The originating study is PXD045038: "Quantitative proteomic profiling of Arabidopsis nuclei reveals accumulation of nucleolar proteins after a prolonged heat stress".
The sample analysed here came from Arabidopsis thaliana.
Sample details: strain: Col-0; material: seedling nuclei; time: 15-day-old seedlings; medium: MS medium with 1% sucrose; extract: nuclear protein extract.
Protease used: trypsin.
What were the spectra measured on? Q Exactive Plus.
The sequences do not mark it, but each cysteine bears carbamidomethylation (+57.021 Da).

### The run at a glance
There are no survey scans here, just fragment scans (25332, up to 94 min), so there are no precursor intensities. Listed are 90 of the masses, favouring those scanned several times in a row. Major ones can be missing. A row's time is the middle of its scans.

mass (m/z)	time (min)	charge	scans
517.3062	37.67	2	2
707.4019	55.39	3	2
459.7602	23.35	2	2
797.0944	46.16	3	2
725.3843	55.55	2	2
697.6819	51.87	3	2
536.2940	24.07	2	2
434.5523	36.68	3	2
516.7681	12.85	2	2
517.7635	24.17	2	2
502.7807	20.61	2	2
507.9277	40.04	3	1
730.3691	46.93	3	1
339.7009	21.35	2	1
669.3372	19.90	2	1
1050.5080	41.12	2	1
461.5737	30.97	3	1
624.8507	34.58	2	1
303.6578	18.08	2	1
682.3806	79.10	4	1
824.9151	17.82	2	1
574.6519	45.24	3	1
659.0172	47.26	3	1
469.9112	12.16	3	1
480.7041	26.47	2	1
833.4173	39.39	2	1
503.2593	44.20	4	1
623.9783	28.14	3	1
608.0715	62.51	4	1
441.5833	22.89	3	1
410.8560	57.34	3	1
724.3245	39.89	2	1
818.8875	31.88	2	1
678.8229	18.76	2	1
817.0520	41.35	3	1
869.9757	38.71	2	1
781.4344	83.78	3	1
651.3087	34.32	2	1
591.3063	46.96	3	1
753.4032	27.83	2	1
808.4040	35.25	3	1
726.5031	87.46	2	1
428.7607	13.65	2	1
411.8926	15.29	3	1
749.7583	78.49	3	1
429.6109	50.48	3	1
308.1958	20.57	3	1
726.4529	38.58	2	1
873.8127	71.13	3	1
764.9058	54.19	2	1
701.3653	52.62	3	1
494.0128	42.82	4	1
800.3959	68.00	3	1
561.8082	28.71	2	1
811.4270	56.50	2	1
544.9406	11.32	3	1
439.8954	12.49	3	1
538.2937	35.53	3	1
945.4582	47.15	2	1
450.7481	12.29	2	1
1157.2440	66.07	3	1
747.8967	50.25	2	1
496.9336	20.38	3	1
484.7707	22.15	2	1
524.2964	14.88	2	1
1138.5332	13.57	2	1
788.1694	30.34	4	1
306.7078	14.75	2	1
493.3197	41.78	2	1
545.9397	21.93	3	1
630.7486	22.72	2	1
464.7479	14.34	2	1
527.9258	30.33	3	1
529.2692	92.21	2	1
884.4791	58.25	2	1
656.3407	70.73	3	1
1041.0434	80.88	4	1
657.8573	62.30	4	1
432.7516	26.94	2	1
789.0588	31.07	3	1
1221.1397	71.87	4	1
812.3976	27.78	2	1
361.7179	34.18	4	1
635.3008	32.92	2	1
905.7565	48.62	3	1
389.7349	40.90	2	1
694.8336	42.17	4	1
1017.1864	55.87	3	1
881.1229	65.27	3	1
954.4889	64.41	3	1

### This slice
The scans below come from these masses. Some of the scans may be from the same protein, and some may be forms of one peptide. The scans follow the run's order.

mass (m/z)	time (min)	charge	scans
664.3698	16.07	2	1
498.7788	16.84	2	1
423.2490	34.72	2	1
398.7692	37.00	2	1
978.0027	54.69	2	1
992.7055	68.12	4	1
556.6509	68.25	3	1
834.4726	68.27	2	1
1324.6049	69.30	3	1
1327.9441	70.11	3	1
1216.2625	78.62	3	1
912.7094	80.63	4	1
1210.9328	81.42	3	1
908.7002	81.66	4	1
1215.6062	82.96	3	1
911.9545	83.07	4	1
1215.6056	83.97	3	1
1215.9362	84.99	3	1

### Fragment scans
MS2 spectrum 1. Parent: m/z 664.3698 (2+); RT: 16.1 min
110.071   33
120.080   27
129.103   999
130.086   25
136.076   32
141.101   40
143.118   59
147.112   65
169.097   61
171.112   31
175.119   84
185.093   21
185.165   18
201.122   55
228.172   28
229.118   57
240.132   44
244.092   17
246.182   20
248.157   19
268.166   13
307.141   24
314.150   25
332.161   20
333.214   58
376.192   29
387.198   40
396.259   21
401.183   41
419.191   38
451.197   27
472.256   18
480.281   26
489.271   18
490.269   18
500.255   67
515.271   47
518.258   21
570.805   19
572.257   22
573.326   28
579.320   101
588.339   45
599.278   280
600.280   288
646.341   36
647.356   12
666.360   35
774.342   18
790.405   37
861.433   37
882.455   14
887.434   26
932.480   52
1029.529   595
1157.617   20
Peak identities:
| m/z | ion |
|---|---|
| 175.119 | y1 |
| 376.192 | y4 |
| 489.271 | y5 |
| 588.339 | y6 |
| 790.405 | y8 |
| 861.433 | y9 |
| 932.480 | y10 |
| 1029.529 | y11 |
| 515.271 | y11^2+ |
| 1157.617 | y12 |
| 579.320 | y12^2+ |
| 171.112 | b2 |
| 396.259 | b4 |
| 472.256 | y5-NH3 |
| 387.198 | y8-NH3^2+ |
| 570.805 | y12-NH3^2+ |
| 143.118 | a2 |
| 240.132 | internal PAA |
Top candidate: AVKPAASDVLGSGR (confident)
From: a variant or close relative of Chlorophyll a-b binding protein 2, chloroplastic (LHCB1.1, P0CJ48)

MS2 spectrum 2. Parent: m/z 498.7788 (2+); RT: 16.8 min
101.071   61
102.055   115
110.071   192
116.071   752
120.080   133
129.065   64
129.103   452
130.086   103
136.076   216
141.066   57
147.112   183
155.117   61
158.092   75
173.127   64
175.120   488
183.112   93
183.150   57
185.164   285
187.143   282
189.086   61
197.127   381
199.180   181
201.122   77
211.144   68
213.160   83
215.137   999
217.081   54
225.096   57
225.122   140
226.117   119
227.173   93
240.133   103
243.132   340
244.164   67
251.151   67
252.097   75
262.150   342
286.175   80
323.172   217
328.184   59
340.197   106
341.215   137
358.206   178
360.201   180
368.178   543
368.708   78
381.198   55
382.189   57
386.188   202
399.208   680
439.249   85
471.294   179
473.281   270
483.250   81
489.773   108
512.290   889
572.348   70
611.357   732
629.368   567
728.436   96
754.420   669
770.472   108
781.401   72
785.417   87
Peak identities:
| m/z | ion |
|---|---|
| 175.120 | y1 |
| 262.150 | y2 |
| 399.208 | y3 |
| 512.290 | y4 |
| 611.357 | y5 |
| 754.420 | y6 |
| 243.132 | b2 |
| 386.188 | b3 |
| 158.092 | y1-NH3 |
| 381.198 | y3-H2O |
| 382.189 | y3-NH3 |
| 368.708 | y6-H2O^2+ |
| 225.122 | b2-H2O |
| 368.178 | b3-H2O |
| 102.055 | a1 |
| 215.137 | a2 |
| 489.773 | parent-H2O^2+ |
| 185.164 | internal VI-CO |
| 213.160 | internal VI |
| 225.096 | internal HS |
| 251.151 | internal IH |
| 110.071 | imm(H) |
Top candidate: ELE[+14.0157]VIHSR (fairly confident)
From: Chlorophyll a-b binding protein 2, chloroplastic (LHCB1.1, P0CJ48) (or a close relative)

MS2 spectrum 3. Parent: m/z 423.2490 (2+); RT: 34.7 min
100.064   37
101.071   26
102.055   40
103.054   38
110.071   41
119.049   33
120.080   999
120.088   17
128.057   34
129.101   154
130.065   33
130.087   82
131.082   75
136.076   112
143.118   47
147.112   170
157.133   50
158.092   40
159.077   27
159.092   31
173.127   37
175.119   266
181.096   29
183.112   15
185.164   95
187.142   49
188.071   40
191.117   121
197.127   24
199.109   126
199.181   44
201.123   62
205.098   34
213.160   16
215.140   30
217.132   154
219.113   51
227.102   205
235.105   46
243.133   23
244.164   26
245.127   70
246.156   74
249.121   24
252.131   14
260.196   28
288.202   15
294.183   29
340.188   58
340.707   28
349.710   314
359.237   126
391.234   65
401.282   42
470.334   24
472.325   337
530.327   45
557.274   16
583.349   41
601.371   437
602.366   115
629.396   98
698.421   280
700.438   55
Peak identities:
| m/z | ion |
|---|---|
| 175.119 | y1 |
| 246.156 | y2 |
| 359.237 | y3 |
| 472.325 | y4 |
| 601.371 | y5 |
| 698.421 | y6 |
| 349.710 | y6^2+ |
| 245.127 | b2 |
| 158.092 | y1-NH3 |
| 583.349 | y5-H2O |
| 340.707 | y6-H2O^2+ |
| 217.132 | a2 |
| 199.109 | internal PE-CO |
| 215.140 | internal EL-CO |
| 227.102 | internal PE |
| 243.133 | internal EL |
| 340.188 | internal PEL |
| 102.055 | imm(E) |
| 120.080 | imm(F) |
Top candidate: FPELLAR (confident)
From: Chlorophyll a-b binding protein 2, chloroplastic (LHCB1.1, P0CJ48) (or a close relative)

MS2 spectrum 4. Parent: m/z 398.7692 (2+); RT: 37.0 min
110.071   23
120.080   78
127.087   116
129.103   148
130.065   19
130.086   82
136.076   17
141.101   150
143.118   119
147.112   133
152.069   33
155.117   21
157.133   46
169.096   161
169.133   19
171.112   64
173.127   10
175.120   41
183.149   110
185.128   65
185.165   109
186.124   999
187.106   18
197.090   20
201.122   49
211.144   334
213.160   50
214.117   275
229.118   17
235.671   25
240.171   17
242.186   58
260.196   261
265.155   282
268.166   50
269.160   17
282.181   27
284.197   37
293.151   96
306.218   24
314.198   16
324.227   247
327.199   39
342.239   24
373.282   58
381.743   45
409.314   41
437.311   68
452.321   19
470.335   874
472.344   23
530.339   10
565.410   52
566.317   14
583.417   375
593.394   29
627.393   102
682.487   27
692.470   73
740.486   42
Peak identities:
| m/z | ion |
|---|---|
| 147.112 | y1 |
| 260.196 | y2 |
| 373.282 | y3 |
| 470.335 | y4 |
| 235.671 | y4^2+ |
| 583.417 | y5 |
| 682.487 | y6 |
| 214.117 | b2 |
| 327.199 | b3 |
| 129.103 | y1-H2O |
| 130.086 | y1-NH3 |
| 242.186 | y2-H2O |
| 452.321 | y4-H2O |
| 197.090 | b2-NH3 |
| 186.124 | a2 |
| 183.149 | internal IP-CO |
| 185.165 | internal VI-CO |
| 211.144 | internal IP |
| 213.160 | internal VI |
| 324.227 | internal IPL |
| 437.311 | internal IPLL |
Top candidate: NVIPLLK (confident)
From: Glucan endo-1,3-beta-glucosidase 10 (At5g42100, Q9FHX5)

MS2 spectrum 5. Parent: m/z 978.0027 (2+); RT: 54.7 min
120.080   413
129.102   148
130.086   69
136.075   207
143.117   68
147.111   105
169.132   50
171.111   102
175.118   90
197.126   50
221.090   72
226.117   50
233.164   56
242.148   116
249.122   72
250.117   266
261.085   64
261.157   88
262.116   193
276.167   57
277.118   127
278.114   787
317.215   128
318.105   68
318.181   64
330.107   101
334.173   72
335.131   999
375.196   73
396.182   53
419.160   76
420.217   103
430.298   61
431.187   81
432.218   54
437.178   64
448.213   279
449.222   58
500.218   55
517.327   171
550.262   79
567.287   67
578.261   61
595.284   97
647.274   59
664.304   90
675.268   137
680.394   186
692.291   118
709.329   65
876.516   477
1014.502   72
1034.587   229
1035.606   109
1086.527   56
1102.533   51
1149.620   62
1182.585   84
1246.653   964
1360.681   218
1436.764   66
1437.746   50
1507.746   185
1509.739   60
Peak identities:
| m/z | ion |
|---|---|
| 147.111 | y1 |
| 317.215 | y3 |
| 430.298 | y4 |
| 517.327 | y5 |
| 680.394 | y6 |
| 876.516 | y8 |
| 1034.587 | y10 |
| 1149.620 | y11 |
| 1246.653 | y12 |
| 1360.681 | y13 |
| 1507.746 | y14 |
| 278.114 | b2 |
| 335.131 | b3 |
| 448.213 | b4 |
| 595.284 | b5 |
| 709.329 | b6 |
| 129.102 | y1-H2O |
| 130.086 | y1-NH3 |
| 261.085 | b2-NH3 |
| 318.105 | b3-NH3 |
| 431.187 | b4-NH3 |
| 578.261 | b5-NH3 |
| 692.291 | b6-NH3 |
| 250.117 | a2 |
| 567.287 | a5 |
| 143.117 | internal GL-CO |
| 169.132 | internal PV-CO |
| 171.111 | internal GL |
| 197.126 | internal PV |
| 221.090 | internal YG |
| 233.164 | internal LF-CO |
| 261.157 | internal LF |
| 262.116 | internal FN |
| 318.181 | internal GLF |
| 334.173 | internal YGL |
| 432.218 | internal GLFN |
| 120.080 | imm(F) |
| 136.075 | imm(Y) |
Top candidate: NYGLFNPDGTPVYSLGIK (confident)
From: Glucan endo-1,3-beta-glucosidase 10 (At5g42100, Q9FHX5)

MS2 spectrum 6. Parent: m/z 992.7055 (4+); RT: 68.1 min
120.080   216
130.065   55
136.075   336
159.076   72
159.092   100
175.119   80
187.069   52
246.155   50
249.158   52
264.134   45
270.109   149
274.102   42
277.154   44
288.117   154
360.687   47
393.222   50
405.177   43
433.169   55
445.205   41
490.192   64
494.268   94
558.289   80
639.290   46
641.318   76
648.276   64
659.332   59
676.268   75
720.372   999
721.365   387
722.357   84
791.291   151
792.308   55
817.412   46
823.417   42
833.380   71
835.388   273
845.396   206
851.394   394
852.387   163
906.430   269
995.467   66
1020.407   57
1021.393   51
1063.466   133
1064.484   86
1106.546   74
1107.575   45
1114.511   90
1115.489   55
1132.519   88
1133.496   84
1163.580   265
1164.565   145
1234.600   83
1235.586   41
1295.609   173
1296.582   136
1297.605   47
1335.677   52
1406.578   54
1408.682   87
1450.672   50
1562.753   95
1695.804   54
Peak identities:
| m/z | ion |
|---|---|
| 175.119 | y1 |
| 246.155 | y2 |
| 393.222 | y3 |
| 494.268 | y4 |
| 720.372 | y6 |
| 360.687 | y6^2+ |
| 835.388 | y7 |
| 906.430 | y8 |
| 1106.546 | y10 |
| 1163.580 | y11 |
| 1234.600 | y12 |
| 1335.677 | y13 |
| 1450.672 | y14 |
| 1063.466 | y20^2+ |
| 277.154 | b2 |
| 722.357 | b7 |
| 851.394 | b8 |
| 1132.519 | b11 |
| 1295.609 | b12 |
| 1408.682 | b13 |
| 1695.804 | b16 |
| 445.205 | y8-NH3^2+ |
| 659.332 | y13-H2O^2+ |
| 833.380 | b8-H2O |
| 1114.511 | b11-H2O |
| 249.158 | a2 |
| 159.076 | internal TG |
| 187.069 | internal GE |
| 270.109 | internal PGD |
| 274.102 | internal SGE |
| 288.117 | internal TGE |
| 433.169 | internal PGDY |
| 490.192 | internal PGDYG |
| 558.289 | internal PPSYL |
| 676.268 | internal PGDYGW |
| 120.080 | imm(F) |
| 136.075 | imm(Y) |
| 159.092 | imm(W) |
Top candidate: YLGPFSGEPPSYLTGEFPGDYGWDTAGLSADPETFAR (confident)
From: a variant or close relative of Chlorophyll a-b binding protein 2, chloroplastic (LHCB1.1, P0CJ48)

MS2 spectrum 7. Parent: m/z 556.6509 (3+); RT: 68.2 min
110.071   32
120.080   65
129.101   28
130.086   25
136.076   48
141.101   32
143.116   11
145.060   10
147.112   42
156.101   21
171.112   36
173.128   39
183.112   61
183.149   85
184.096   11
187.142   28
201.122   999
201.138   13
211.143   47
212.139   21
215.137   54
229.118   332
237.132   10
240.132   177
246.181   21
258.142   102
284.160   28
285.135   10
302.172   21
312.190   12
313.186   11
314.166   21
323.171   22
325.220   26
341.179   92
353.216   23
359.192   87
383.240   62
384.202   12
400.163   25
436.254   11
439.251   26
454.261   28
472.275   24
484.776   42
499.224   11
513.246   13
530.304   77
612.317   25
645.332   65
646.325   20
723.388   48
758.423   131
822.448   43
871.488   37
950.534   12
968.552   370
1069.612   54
Peak identities:
| m/z | ion |
|---|---|
| 147.112 | y1 |
| 246.181 | y2 |
| 383.240 | y3 |
| 530.304 | y4 |
| 645.332 | y5 |
| 323.171 | y5^2+ |
| 758.423 | y6 |
| 871.488 | y7 |
| 436.254 | y7^2+ |
| 968.552 | y8 |
| 484.776 | y8^2+ |
| 1069.612 | y9 |
| 229.118 | b2 |
| 129.101 | y1-H2O |
| 130.086 | y1-NH3 |
| 314.166 | y5-H2O^2+ |
| 950.534 | y8-H2O |
| 201.122 | a2 |
| 143.116 | internal LG-CO |
| 145.060 | internal GS |
| 171.112 | internal LG |
| 183.149 | internal PI-CO |
| 187.142 | internal LT-CO |
| 211.143 | internal PI |
| 215.137 | internal LT |
| 237.132 | internal HV |
| 240.132 | internal LGS-H2O |
| 258.142 | internal LGS |
| 284.160 | internal SLT-H2O |
| 285.135 | internal FH |
| 302.172 | internal SLT |
| 312.190 | internal LTP |
| 359.192 | internal GSLT |
| 384.202 | internal FHV |
| 400.163 | internal DFH |
| 439.251 | internal PILD |
| 513.246 | internal LDFH |
| 110.071 | imm(H) |
| 120.080 | imm(F) |
Top candidate: DLLGSLTPILDFHVK (confident)
From: Glucan endo-1,3-beta-glucosidase 10 (At5g42100, Q9FHX5)

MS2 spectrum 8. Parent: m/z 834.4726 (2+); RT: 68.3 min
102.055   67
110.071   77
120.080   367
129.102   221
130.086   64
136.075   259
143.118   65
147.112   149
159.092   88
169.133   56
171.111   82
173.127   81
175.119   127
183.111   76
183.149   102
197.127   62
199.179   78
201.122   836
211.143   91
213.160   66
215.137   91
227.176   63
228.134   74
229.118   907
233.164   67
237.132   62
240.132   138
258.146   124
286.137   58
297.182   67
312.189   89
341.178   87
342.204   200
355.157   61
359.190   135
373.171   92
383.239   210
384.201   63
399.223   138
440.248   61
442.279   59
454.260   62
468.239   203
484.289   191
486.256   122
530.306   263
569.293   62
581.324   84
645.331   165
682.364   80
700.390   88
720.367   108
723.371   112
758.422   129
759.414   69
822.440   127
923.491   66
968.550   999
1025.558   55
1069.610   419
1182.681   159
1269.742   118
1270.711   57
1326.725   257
Same neutral mass as scan 7, in a different charge state and at about the same time. Shared peaks include scan 7's b2, y1, y3, y4, y5, y6, y8 and y9.
Peak identities:
| m/z | ion |
|---|---|
| 147.112 | y1 |
| 383.239 | y3 |
| 530.306 | y4 |
| 645.331 | y5 |
| 758.422 | y6 |
| 968.550 | y8 |
| 1069.610 | y9 |
| 1182.681 | y10 |
| 1269.742 | y11 |
| 1326.725 | y12 |
| 229.118 | b2 |
| 342.204 | b3 |
| 399.223 | b4 |
| 486.256 | b5 |
| 700.390 | b7 |
| 129.102 | y1-H2O |
| 130.086 | y1-NH3 |
| 468.239 | b5-H2O |
| 581.324 | b6-H2O |
| 682.364 | b7-H2O |
| 201.122 | a2 |
| 143.118 | internal LG-CO |
| 171.111 | internal LG |
| 183.149 | internal PI-CO |
| 197.127 | internal LT-H2O |
| 199.179 | internal LL-CO |
| 211.143 | internal PI |
| 215.137 | internal LT |
| 227.176 | internal LL |
| 237.132 | internal HV |
| 240.132 | internal LGS-H2O |
| 258.146 | internal LGS |
| 312.189 | internal LTP |
| 359.190 | internal GSLT |
| 384.201 | internal FHV |
| 110.071 | imm(H) |
| 120.080 | imm(F) |
Top candidate: DLLGSLTPILDFHVK (confident)
From: Glucan endo-1,3-beta-glucosidase 10 (At5g42100, Q9FHX5)

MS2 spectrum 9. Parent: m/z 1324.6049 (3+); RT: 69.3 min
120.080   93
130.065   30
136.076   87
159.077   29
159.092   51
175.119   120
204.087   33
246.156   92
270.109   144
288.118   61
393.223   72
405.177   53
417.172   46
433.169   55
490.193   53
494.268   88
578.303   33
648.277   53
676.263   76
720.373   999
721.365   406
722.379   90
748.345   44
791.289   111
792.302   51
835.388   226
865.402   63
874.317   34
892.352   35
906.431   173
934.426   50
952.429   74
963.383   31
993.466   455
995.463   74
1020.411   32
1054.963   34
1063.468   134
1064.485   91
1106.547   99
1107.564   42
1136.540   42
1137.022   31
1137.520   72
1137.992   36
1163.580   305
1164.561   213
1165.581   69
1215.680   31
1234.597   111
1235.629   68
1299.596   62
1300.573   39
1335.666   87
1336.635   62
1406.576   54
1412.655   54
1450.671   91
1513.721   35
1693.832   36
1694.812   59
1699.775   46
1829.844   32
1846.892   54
Peak identities:
| m/z | ion |
|---|---|
| 175.119 | y1 |
| 246.156 | y2 |
| 393.223 | y3 |
| 494.268 | y4 |
| 720.373 | y6 |
| 835.388 | y7 |
| 906.431 | y8 |
| 993.466 | y9 |
| 1106.547 | y10 |
| 1163.580 | y11 |
| 1234.597 | y12 |
| 1335.666 | y13 |
| 1450.671 | y14 |
| 1063.468 | y20^2+ |
| 1137.022 | y21^2+ |
| 578.303 | b5 |
| 865.402 | b8 |
| 952.429 | b9 |
| 1136.540 | b11 |
| 1299.596 | b12 |
| 1412.655 | b13 |
| 1513.721 | b14 |
| 1699.775 | b16 |
| 1054.963 | y20-NH3^2+ |
| 934.426 | b9-H2O |
| 159.077 | internal TG |
| 270.109 | internal PGD |
| 288.118 | internal SGE[+14.0157] |
| 433.169 | internal PGDY |
| 490.193 | internal PGDYG |
| 120.080 | imm(F) |
| 136.076 | imm(Y) |
| 159.092 | imm(W) |
| 1137.520 | y21^2+ isotope |
Top candidate: YLGPFSGE[+14.0157]SPSYLTGEFPGDYGWDTAGLSADPETFAR (fairly confident)
From: Chlorophyll a-b binding protein 2, chloroplastic (LHCB1.1, P0CJ48) (or a close relative)

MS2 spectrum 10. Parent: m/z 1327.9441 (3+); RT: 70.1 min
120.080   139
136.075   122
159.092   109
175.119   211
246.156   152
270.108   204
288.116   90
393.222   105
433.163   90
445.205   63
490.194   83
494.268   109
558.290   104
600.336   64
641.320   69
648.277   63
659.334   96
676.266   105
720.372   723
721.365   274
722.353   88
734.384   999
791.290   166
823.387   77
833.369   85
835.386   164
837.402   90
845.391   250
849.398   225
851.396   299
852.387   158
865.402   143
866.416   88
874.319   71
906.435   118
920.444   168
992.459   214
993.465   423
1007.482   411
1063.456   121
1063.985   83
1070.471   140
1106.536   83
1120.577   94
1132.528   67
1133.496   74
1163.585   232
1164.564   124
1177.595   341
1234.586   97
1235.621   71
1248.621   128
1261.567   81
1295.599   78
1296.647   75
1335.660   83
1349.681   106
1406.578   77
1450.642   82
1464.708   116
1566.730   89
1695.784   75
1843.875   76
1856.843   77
Compared with scan 6, this peptide measures about 14.02 Da heavier. The peaks in common include that scan's b8, b11, b12, b16, y1, y2, y3 and y4. Moved by the same mass: scan 6's y6 to 734.384, y7 to 849.398, y8 to 920.444, y10 to 1120.577, y11 to 1177.595.
Peak identities:
| m/z | ion |
|---|---|
| 175.119 | y1 |
| 246.156 | y2 |
| 393.222 | y3 |
| 494.268 | y4 |
| 734.384 | y6 |
| 849.398 | y7 |
| 920.444 | y8 |
| 1007.482 | y9 |
| 1120.577 | y10 |
| 1177.595 | y11 |
| 1248.621 | y12 |
| 1349.681 | y13 |
| 1464.708 | y14 |
| 993.465 | y18^2+ |
| 1070.471 | y20^2+ |
| 722.353 | b7 |
| 851.396 | b8 |
| 1132.528 | b11 |
| 1295.599 | b12 |
| 1566.730 | b15 |
| 1695.784 | b16 |
| 845.391 | y16-H2O^2+ |
| 833.369 | b8-H2O |
| 270.108 | internal PGD |
| 445.205 | internal PPSY |
| 490.194 | internal PGDYG |
| 558.290 | internal PPSYL |
| 120.080 | imm(F) |
| 136.075 | imm(Y) |
| 159.092 | imm(W) |
Top candidate: YLGPFSGEPPSYLTGEFPGDYGWDTAGLSADPE[+14.0157]TFAR (leaning); or YLGPFSGEPPSYLTGEFPGDYGWDTAGLSAD[+14.0157]PETFAR (doubtful)
From: a variant or close relative of Chlorophyll a-b binding protein 2, chloroplastic (LHCB1.1, P0CJ48)

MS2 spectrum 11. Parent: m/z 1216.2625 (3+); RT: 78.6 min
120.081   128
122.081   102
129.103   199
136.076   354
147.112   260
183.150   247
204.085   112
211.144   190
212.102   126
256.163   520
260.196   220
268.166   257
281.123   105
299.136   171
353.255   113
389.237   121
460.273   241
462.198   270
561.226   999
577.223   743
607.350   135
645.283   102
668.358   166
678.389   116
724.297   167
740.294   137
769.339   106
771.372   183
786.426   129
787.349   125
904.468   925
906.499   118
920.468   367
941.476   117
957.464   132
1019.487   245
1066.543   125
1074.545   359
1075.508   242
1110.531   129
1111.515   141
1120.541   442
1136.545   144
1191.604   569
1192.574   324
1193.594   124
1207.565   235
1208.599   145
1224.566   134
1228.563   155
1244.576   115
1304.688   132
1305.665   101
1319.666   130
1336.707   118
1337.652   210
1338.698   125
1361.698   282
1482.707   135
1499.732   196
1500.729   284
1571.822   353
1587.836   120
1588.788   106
Peak identities:
| m/z | ion |
|---|---|
| 147.112 | y1 |
| 260.196 | y2 |
| 389.237 | y3 |
| 460.273 | y4 |
| 607.350 | y5 |
| 678.389 | y6 |
| 904.468 | y8 |
| 1019.487 | y9 |
| 1120.541 | y10 |
| 1191.604 | y11 |
| 1304.688 | y12 |
| 1361.698 | y13 |
| 1571.822 | y15 |
| 786.426 | y15^2+ |
| 1074.545 | y21^2+ |
| 1499.732 | b15 |
| 129.103 | y1-H2O |
| 1319.666 | b14-NH3 |
| 1482.707 | b15-NH3 |
| 268.166 | internal GPL |
| 462.198 | internal P[+15.9949]GGSF |
| 577.223 | internal P[+15.9949]GGSFD |
| 645.283 | internal PEAFAE |
| 120.081 | imm(F) |
| 136.076 | imm(Y) |
| 1500.729 | b15 isotope |
Top candidate: VAGNGPLGEAEDLLYP[+15.9949]GGSFDPLGLATDPEAFAELK (tentative)
From: Chlorophyll a-b binding protein 2, chloroplastic (LHCB1.1, P0CJ48) (or a close relative), if the peptide is right

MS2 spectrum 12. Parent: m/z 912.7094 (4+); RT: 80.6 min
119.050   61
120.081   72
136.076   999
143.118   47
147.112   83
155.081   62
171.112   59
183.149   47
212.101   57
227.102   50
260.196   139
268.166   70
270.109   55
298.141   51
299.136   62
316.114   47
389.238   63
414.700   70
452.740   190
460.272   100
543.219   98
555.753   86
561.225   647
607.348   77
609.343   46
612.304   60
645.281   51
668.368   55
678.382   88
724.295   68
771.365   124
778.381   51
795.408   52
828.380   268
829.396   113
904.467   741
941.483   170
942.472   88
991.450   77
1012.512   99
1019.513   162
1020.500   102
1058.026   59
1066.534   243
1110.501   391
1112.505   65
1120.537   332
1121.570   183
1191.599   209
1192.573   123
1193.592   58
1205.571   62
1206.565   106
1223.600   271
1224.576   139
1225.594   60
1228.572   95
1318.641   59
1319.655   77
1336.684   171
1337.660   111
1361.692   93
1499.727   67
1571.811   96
Peak identities:
| m/z | ion |
|---|---|
| 147.112 | y1 |
| 260.196 | y2 |
| 389.238 | y3 |
| 460.272 | y4 |
| 607.348 | y5 |
| 678.382 | y6 |
| 904.467 | y8 |
| 452.740 | y8^2+ |
| 1019.513 | y9 |
| 1120.537 | y10 |
| 1191.599 | y11 |
| 1361.692 | y13 |
| 1571.811 | y15 |
| 1066.534 | y21^2+ |
| 1318.641 | y25^2+ |
| 171.112 | b2 |
| 1058.026 | y21-NH3^2+ |
| 778.381 | b9-H2O |
| 143.118 | a2 |
| 155.081 | internal GP |
| 212.101 | internal PGG |
| 227.102 | internal PE |
| 268.166 | internal GPL |
| 270.109 | internal DGP |
| 298.141 | internal PEA |
| 299.136 | internal PGGS |
| 561.225 | internal PGGSFD |
| 645.281 | internal PEAFAE |
| 120.081 | imm(F) |
| 136.076 | imm(Y) |
Top candidate: VAGDGPLGESEDLLYPGGSFDPLGLATDPEAFAELK (fairly confident)
From: a variant or close relative of Chlorophyll a-b binding protein 2, chloroplastic (LHCB1.1, P0CJ48)

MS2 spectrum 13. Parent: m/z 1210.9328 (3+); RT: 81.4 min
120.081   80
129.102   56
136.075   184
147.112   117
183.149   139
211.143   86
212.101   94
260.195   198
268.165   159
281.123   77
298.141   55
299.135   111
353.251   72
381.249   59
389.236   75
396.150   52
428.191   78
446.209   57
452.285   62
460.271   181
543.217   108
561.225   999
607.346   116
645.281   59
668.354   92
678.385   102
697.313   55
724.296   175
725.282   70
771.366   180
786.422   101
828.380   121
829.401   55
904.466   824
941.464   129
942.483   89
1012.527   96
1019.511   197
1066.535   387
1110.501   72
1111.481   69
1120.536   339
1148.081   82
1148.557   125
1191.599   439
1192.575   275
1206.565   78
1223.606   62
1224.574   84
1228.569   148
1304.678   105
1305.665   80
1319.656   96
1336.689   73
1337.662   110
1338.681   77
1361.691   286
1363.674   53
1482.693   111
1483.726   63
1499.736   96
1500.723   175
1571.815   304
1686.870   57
Peak identities:
| m/z | ion |
|---|---|
| 147.112 | y1 |
| 260.195 | y2 |
| 389.236 | y3 |
| 460.271 | y4 |
| 607.346 | y5 |
| 678.385 | y6 |
| 904.466 | y8 |
| 1019.511 | y9 |
| 1120.536 | y10 |
| 1191.599 | y11 |
| 1304.678 | y12 |
| 1361.691 | y13 |
| 1571.815 | y15 |
| 786.422 | y15^2+ |
| 1686.870 | y16 |
| 1066.535 | y21^2+ |
| 1148.081 | y22^2+ |
| 1110.501 | b12 |
| 1223.606 | b13 |
| 1336.689 | b14 |
| 1499.736 | b15 |
| 129.102 | y1-H2O |
| 1206.565 | b13-NH3 |
| 1319.656 | b14-NH3 |
| 1482.693 | b15-NH3 |
| 183.149 | internal PL-CO |
| 211.143 | internal PL |
| 268.165 | internal GPL |
| 298.141 | internal PEA |
| 299.135 | internal PGGS |
| 381.249 | internal PLGL |
| 452.285 | internal PLGLA |
| 120.081 | imm(F) |
| 136.075 | imm(Y) |
Top candidate: VAGNGPLGEAEDLLYPGGSFDPLGLATDPEAFAELK (confident)
From: Chlorophyll a-b binding protein 2, chloroplastic (LHCB1.1, P0CJ48) (or a close relative)

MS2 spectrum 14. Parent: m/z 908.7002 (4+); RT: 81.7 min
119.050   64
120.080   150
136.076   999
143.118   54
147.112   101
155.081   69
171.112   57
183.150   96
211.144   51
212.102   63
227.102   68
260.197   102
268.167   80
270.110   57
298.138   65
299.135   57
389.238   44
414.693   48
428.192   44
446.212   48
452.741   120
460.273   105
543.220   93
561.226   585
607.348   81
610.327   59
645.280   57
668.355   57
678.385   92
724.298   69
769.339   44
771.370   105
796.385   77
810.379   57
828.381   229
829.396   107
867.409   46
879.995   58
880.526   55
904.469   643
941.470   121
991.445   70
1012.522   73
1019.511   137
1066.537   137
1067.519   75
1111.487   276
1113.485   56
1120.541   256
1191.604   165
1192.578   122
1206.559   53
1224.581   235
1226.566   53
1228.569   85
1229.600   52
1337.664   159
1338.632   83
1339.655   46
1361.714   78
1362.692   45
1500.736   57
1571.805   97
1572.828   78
Peak identities:
| m/z | ion |
|---|---|
| 147.112 | y1 |
| 260.197 | y2 |
| 389.238 | y3 |
| 460.273 | y4 |
| 607.348 | y5 |
| 678.385 | y6 |
| 904.469 | y8 |
| 452.741 | y8^2+ |
| 1019.511 | y9 |
| 1120.541 | y10 |
| 1191.604 | y11 |
| 1361.714 | y13 |
| 1571.805 | y15 |
| 1066.537 | y21^2+ |
| 171.112 | b2 |
| 610.327 | b7 |
| 796.385 | b9 |
| 867.409 | b10 |
| 1111.487 | b12 |
| 1224.581 | b13 |
| 1337.664 | b14 |
| 1500.736 | b15 |
| 1206.559 | b13-H2O |
| 143.118 | a2 |
| 155.081 | internal GP |
| 183.150 | internal PL-CO |
| 211.144 | internal PL |
| 212.102 | internal PGG |
| 227.102 | internal PE |
| 268.167 | internal GPL |
| 270.110 | internal DGP |
| 298.138 | internal PEA |
| 299.135 | internal PGGS |
| 120.080 | imm(F) |
| 136.076 | imm(Y) |
Top candidate: VAGDGPLGEAEDLLYPGGSFDPLGLATDPEAFAELK (confident)
From: Chlorophyll a-b binding protein 2, chloroplastic (LHCB1.1, P0CJ48) (or a close relative)

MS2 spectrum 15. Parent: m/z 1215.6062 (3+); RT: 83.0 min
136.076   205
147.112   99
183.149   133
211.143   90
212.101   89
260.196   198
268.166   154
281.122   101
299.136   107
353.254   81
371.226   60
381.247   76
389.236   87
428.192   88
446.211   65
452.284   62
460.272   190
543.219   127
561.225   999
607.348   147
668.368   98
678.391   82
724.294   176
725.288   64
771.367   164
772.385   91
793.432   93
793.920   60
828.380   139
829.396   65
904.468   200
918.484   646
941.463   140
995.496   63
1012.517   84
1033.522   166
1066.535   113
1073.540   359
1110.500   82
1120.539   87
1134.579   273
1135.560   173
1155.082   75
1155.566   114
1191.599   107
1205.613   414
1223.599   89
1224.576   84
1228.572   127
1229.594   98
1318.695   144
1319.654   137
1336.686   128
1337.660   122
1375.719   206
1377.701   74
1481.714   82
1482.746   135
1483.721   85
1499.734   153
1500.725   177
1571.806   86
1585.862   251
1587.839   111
Compared with scan 13, the neutral mass is about 14.02 Da heavier. The peaks in common include that scan's b14, b15, y1, y2, y3, y4, y5 and y6. Shifted by that mass: that scan's y8 to 918.484, y9 to 1033.522, y10 to 1134.579, y11 to 1205.613, y12 to 1318.695.
Peak identities:
| m/z | ion |
|---|---|
| 147.112 | y1 |
| 260.196 | y2 |
| 389.236 | y3 |
| 460.272 | y4 |
| 607.348 | y5 |
| 678.391 | y6 |
| 918.484 | y8 |
| 1033.522 | y9 |
| 1134.579 | y10 |
| 1205.613 | y11 |
| 1318.695 | y12 |
| 1375.719 | y13 |
| 1585.862 | y15 |
| 793.432 | y15^2+ |
| 1073.540 | y21^2+ |
| 1155.082 | y22^2+ |
| 995.496 | b11 |
| 1110.500 | b12 |
| 1223.599 | b13 |
| 1336.686 | b14 |
| 1499.734 | b15 |
| 371.226 | y3-H2O |
| 1319.654 | b14-NH3 |
| 1481.714 | b15-H2O |
| 183.149 | internal PL-CO |
| 211.143 | internal PL |
| 268.166 | internal GPL |
| 299.136 | internal PGGS |
| 136.076 | imm(Y) |
| 1500.725 | b15 isotope |
Top candidate: VAGNGPLGEAEDLLYPGGSFDPLGLATDPE[+14.0157]AFAELK (fairly confident)
From: Chlorophyll a-b binding protein 2, chloroplastic (LHCB1.1, P0CJ48) (or a close relative)

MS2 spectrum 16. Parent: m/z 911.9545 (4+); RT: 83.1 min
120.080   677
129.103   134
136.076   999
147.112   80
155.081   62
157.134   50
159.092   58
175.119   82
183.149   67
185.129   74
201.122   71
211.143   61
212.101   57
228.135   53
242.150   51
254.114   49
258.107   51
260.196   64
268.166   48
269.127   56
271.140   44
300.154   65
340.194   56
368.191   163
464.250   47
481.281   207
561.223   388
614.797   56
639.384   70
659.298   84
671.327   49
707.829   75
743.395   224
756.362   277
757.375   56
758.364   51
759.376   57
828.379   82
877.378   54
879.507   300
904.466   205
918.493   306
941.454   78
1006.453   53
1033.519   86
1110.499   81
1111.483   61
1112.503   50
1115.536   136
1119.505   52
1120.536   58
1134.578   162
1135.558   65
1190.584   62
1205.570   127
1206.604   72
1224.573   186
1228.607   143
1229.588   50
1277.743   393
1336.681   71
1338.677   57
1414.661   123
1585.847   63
Peak identities:
| m/z | ion |
|---|---|
| 147.112 | y1 |
| 260.196 | y2 |
| 918.493 | y8 |
| 1033.519 | y9 |
| 1134.578 | y10 |
| 1585.847 | y15 |
| 228.135 | b3 |
| 1110.499 | b12 |
| 1336.681 | b14 |
| 129.103 | y1-H2O |
| 1205.570 | b13-H2O |
| 212.101 | internal PGG |
| 242.150 | internal GLA |
| 258.107 | internal GEA |
| 268.166 | internal GPL |
| 269.127 | internal NGP |
| 300.154 | internal LGE |
| 120.080 | imm(F) |
| 136.076 | imm(Y) |
Top candidate: VAGNGPLGEAEDLLYPGGSFDPLGLATDPE[+14.0157]AFAELK (doubtful); or VAGNGPLGEAEDLLYPGGSFDPLGLATDPEAFAE[+14.0157]LK (doubtful)
From: Chlorophyll a-b binding protein 2, chloroplastic (LHCB1.1, P0CJ48) (or a close relative), if the peptide is right

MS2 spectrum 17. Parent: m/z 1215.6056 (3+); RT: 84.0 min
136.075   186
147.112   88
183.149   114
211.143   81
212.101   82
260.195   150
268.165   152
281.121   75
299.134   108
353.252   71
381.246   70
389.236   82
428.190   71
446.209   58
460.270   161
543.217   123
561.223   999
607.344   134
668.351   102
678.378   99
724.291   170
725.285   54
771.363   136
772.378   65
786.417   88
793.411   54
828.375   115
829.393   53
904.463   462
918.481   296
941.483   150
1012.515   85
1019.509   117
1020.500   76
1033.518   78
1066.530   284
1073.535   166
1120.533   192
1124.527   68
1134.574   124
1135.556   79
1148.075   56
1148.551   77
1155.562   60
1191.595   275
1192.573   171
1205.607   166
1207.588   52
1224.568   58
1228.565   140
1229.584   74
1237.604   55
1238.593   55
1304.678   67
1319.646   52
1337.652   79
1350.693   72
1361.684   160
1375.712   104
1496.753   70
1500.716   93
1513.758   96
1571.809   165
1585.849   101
Peak identities:
| m/z | ion |
|---|---|
| 147.112 | y1 |
| 260.195 | y2 |
| 389.236 | y3 |
| 460.270 | y4 |
| 607.344 | y5 |
| 678.378 | y6 |
| 904.463 | y8 |
| 1019.509 | y9 |
| 1120.533 | y10 |
| 1191.595 | y11 |
| 1304.678 | y12 |
| 1361.684 | y13 |
| 1571.809 | y15 |
| 786.417 | y15^2+ |
| 1066.530 | y21^2+ |
| 1148.075 | y22^2+ |
| 1124.527 | b12 |
| 1237.604 | b13 |
| 1350.693 | b14 |
| 1513.758 | b15 |
| 1496.753 | b15-NH3 |
| 212.101 | internal PGG |
| 268.165 | internal GPL |
| 299.134 | internal PGGS |
| 381.246 | internal PLGL |
| 136.075 | imm(Y) |
Top candidate: VAGNGPLGE[+14.0157]AEDLLYPGGSFDPLGLATDPEAFAELK (doubtful); or VAGNGPLGEAE[+14.0157]DLLYPGGSFDPLGLATDPEAFAELK (doubtful)
From: Chlorophyll a-b binding protein 2, chloroplastic (LHCB1.1, P0CJ48) (or a close relative), if the peptide is right

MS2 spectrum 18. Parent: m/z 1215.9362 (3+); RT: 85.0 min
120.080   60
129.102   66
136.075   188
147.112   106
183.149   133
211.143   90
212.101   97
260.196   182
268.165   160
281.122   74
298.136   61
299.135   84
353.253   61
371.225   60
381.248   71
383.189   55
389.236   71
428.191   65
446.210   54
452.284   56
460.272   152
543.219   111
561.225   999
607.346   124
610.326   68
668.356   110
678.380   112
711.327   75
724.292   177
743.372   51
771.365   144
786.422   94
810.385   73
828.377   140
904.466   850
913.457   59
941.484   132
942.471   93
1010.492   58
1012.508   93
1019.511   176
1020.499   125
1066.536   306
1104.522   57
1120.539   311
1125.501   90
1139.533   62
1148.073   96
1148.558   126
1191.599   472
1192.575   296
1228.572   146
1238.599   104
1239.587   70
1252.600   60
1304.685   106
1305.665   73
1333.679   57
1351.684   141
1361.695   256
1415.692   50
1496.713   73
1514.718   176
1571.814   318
Compared with scan 14, this peptide measures about 14.02 Da heavier. Recurring here: scan 14's y6, y8, y9, y10, y11, y13, y15 and y21^2+. Moved by the same mass: that scan's b9 to 810.385, b12 to 1125.501, b13 to 1238.599, b14 to 1351.684, b15 to 1514.718.
Peak identities:
| m/z | ion |
|---|---|
| 147.112 | y1 |
| 260.196 | y2 |
| 389.236 | y3 |
| 460.272 | y4 |
| 607.346 | y5 |
| 678.380 | y6 |
| 904.466 | y8 |
| 1019.511 | y9 |
| 1120.539 | y10 |
| 1191.599 | y11 |
| 1304.685 | y12 |
| 1361.695 | y13 |
| 1571.814 | y15 |
| 786.422 | y15^2+ |
| 1066.536 | y21^2+ |
| 1148.073 | y22^2+ |
| 610.326 | b7 |
| 810.385 | b9 |
| 1010.492 | b11 |
| 1125.501 | b12 |
| 1238.599 | b13 |
| 1351.684 | b14 |
| 1514.718 | b15 |
| 129.102 | y1-H2O |
| 371.225 | y3-H2O |
| 1139.533 | y22-NH3^2+ |
| 1333.679 | b14-H2O |
| 1496.713 | b15-H2O |
| 183.149 | internal PL-CO |
| 211.143 | internal PL |
| 212.101 | internal PGG |
| 268.165 | internal GPL |
| 299.135 | internal PGGS |
| 381.248 | internal PLGL |
| 452.284 | internal PLGLA |
| 120.080 | imm(F) |
| 136.075 | imm(Y) |
Top candidate: VAGDGPLGE[+14.0157]AEDLLYPGGSFDPLGLATDPEAFAELK (leaning); or VAGDGPLGEAE[+14.0157]DLLYPGGSFDPLGLATDPEAFAELK (doubtful)
From: Chlorophyll a-b binding protein 2, chloroplastic (LHCB1.1, P0CJ48) (or a close relative), if the peptide is right

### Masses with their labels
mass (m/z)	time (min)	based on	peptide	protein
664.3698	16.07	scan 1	AVKPAASDVLGSGR	a variant or close relative of LHCB1.1
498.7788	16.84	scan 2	ELE[+14.0157]VIHSR	LHCB1.1 (or a close relative)
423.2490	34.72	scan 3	FPELLAR	LHCB1.1 (or a close relative)
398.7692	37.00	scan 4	NVIPLLK	At5g42100
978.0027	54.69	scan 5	NYGLFNPDGTPVYSLGIK	At5g42100
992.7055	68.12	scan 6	YLGPFSGEPPSYLTGEFPGDYGWDTAGLSADPETFAR	a variant or close relative of LHCB1.1
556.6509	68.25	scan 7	DLLGSLTPILDFHVK	At5g42100
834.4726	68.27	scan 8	DLLGSLTPILDFHVK	At5g42100
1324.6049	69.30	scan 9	YLGPFSGE[+14.0157]SPSYLTGEFPGDYGWDTAGLSADPETFAR	LHCB1.1 (or a close relative)
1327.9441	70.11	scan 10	YLGPFSGEPPSYLTGEFPGDYGWDTAGLSADPE[+14.0157]TFAR (site uncertain)	a variant or close relative of LHCB1.1
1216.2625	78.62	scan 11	VAGNGPLGEAEDLLYP[+15.9949]GGSFDPLGLATDPEAFAELK (only a guess)	LHCB1.1 (or a close relative), if the peptide is right
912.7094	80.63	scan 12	VAGDGPLGESEDLLYPGGSFDPLGLATDPEAFAELK	a variant or close relative of LHCB1.1
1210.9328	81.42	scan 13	VAGNGPLGEAEDLLYPGGSFDPLGLATDPEAFAELK	LHCB1.1 (or a close relative)
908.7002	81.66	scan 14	VAGDGPLGEAEDLLYPGGSFDPLGLATDPEAFAELK	LHCB1.1 (or a close relative)
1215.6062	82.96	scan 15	VAGNGPLGEAEDLLYPGGSFDPLGLATDPE[+14.0157]AFAELK	LHCB1.1 (or a close relative)
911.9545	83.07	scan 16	VAGNGPLGEAEDLLYPGGSFDPLGLATDPE[+14.0157]AFAELK (only a guess)	LHCB1.1 (or a close relative), if the peptide is right
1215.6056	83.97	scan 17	VAGNGPLGE[+14.0157]AEDLLYPGGSFDPLGLATDPEAFAELK (only a guess)	LHCB1.1 (or a close relative), if the peptide is right
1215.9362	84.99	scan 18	VAGDGPLGE[+14.0157]AEDLLYPGGSFDPLGLATDPEAFAELK (uncertain)	LHCB1.1 (or a close relative), if the peptide is right

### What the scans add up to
- Scans 1, 2, 3, 6, 9, 10, 12, 13, 14 and 15: 8 peptides of Chlorophyll a-b binding protein 2, chloroplastic (LHCB1.1, P0CJ48) or of its close relatives. Scans 11, 16, 17 and 18 may belong here too.
- Scans 4, 5, 7 and 8: 3 peptides of Glucan endo-1,3-beta-glucosidase 10 (At5g42100, Q9FHX5). These scans cover residues 43-49, 177-191 and 332-349 of its 425 residues.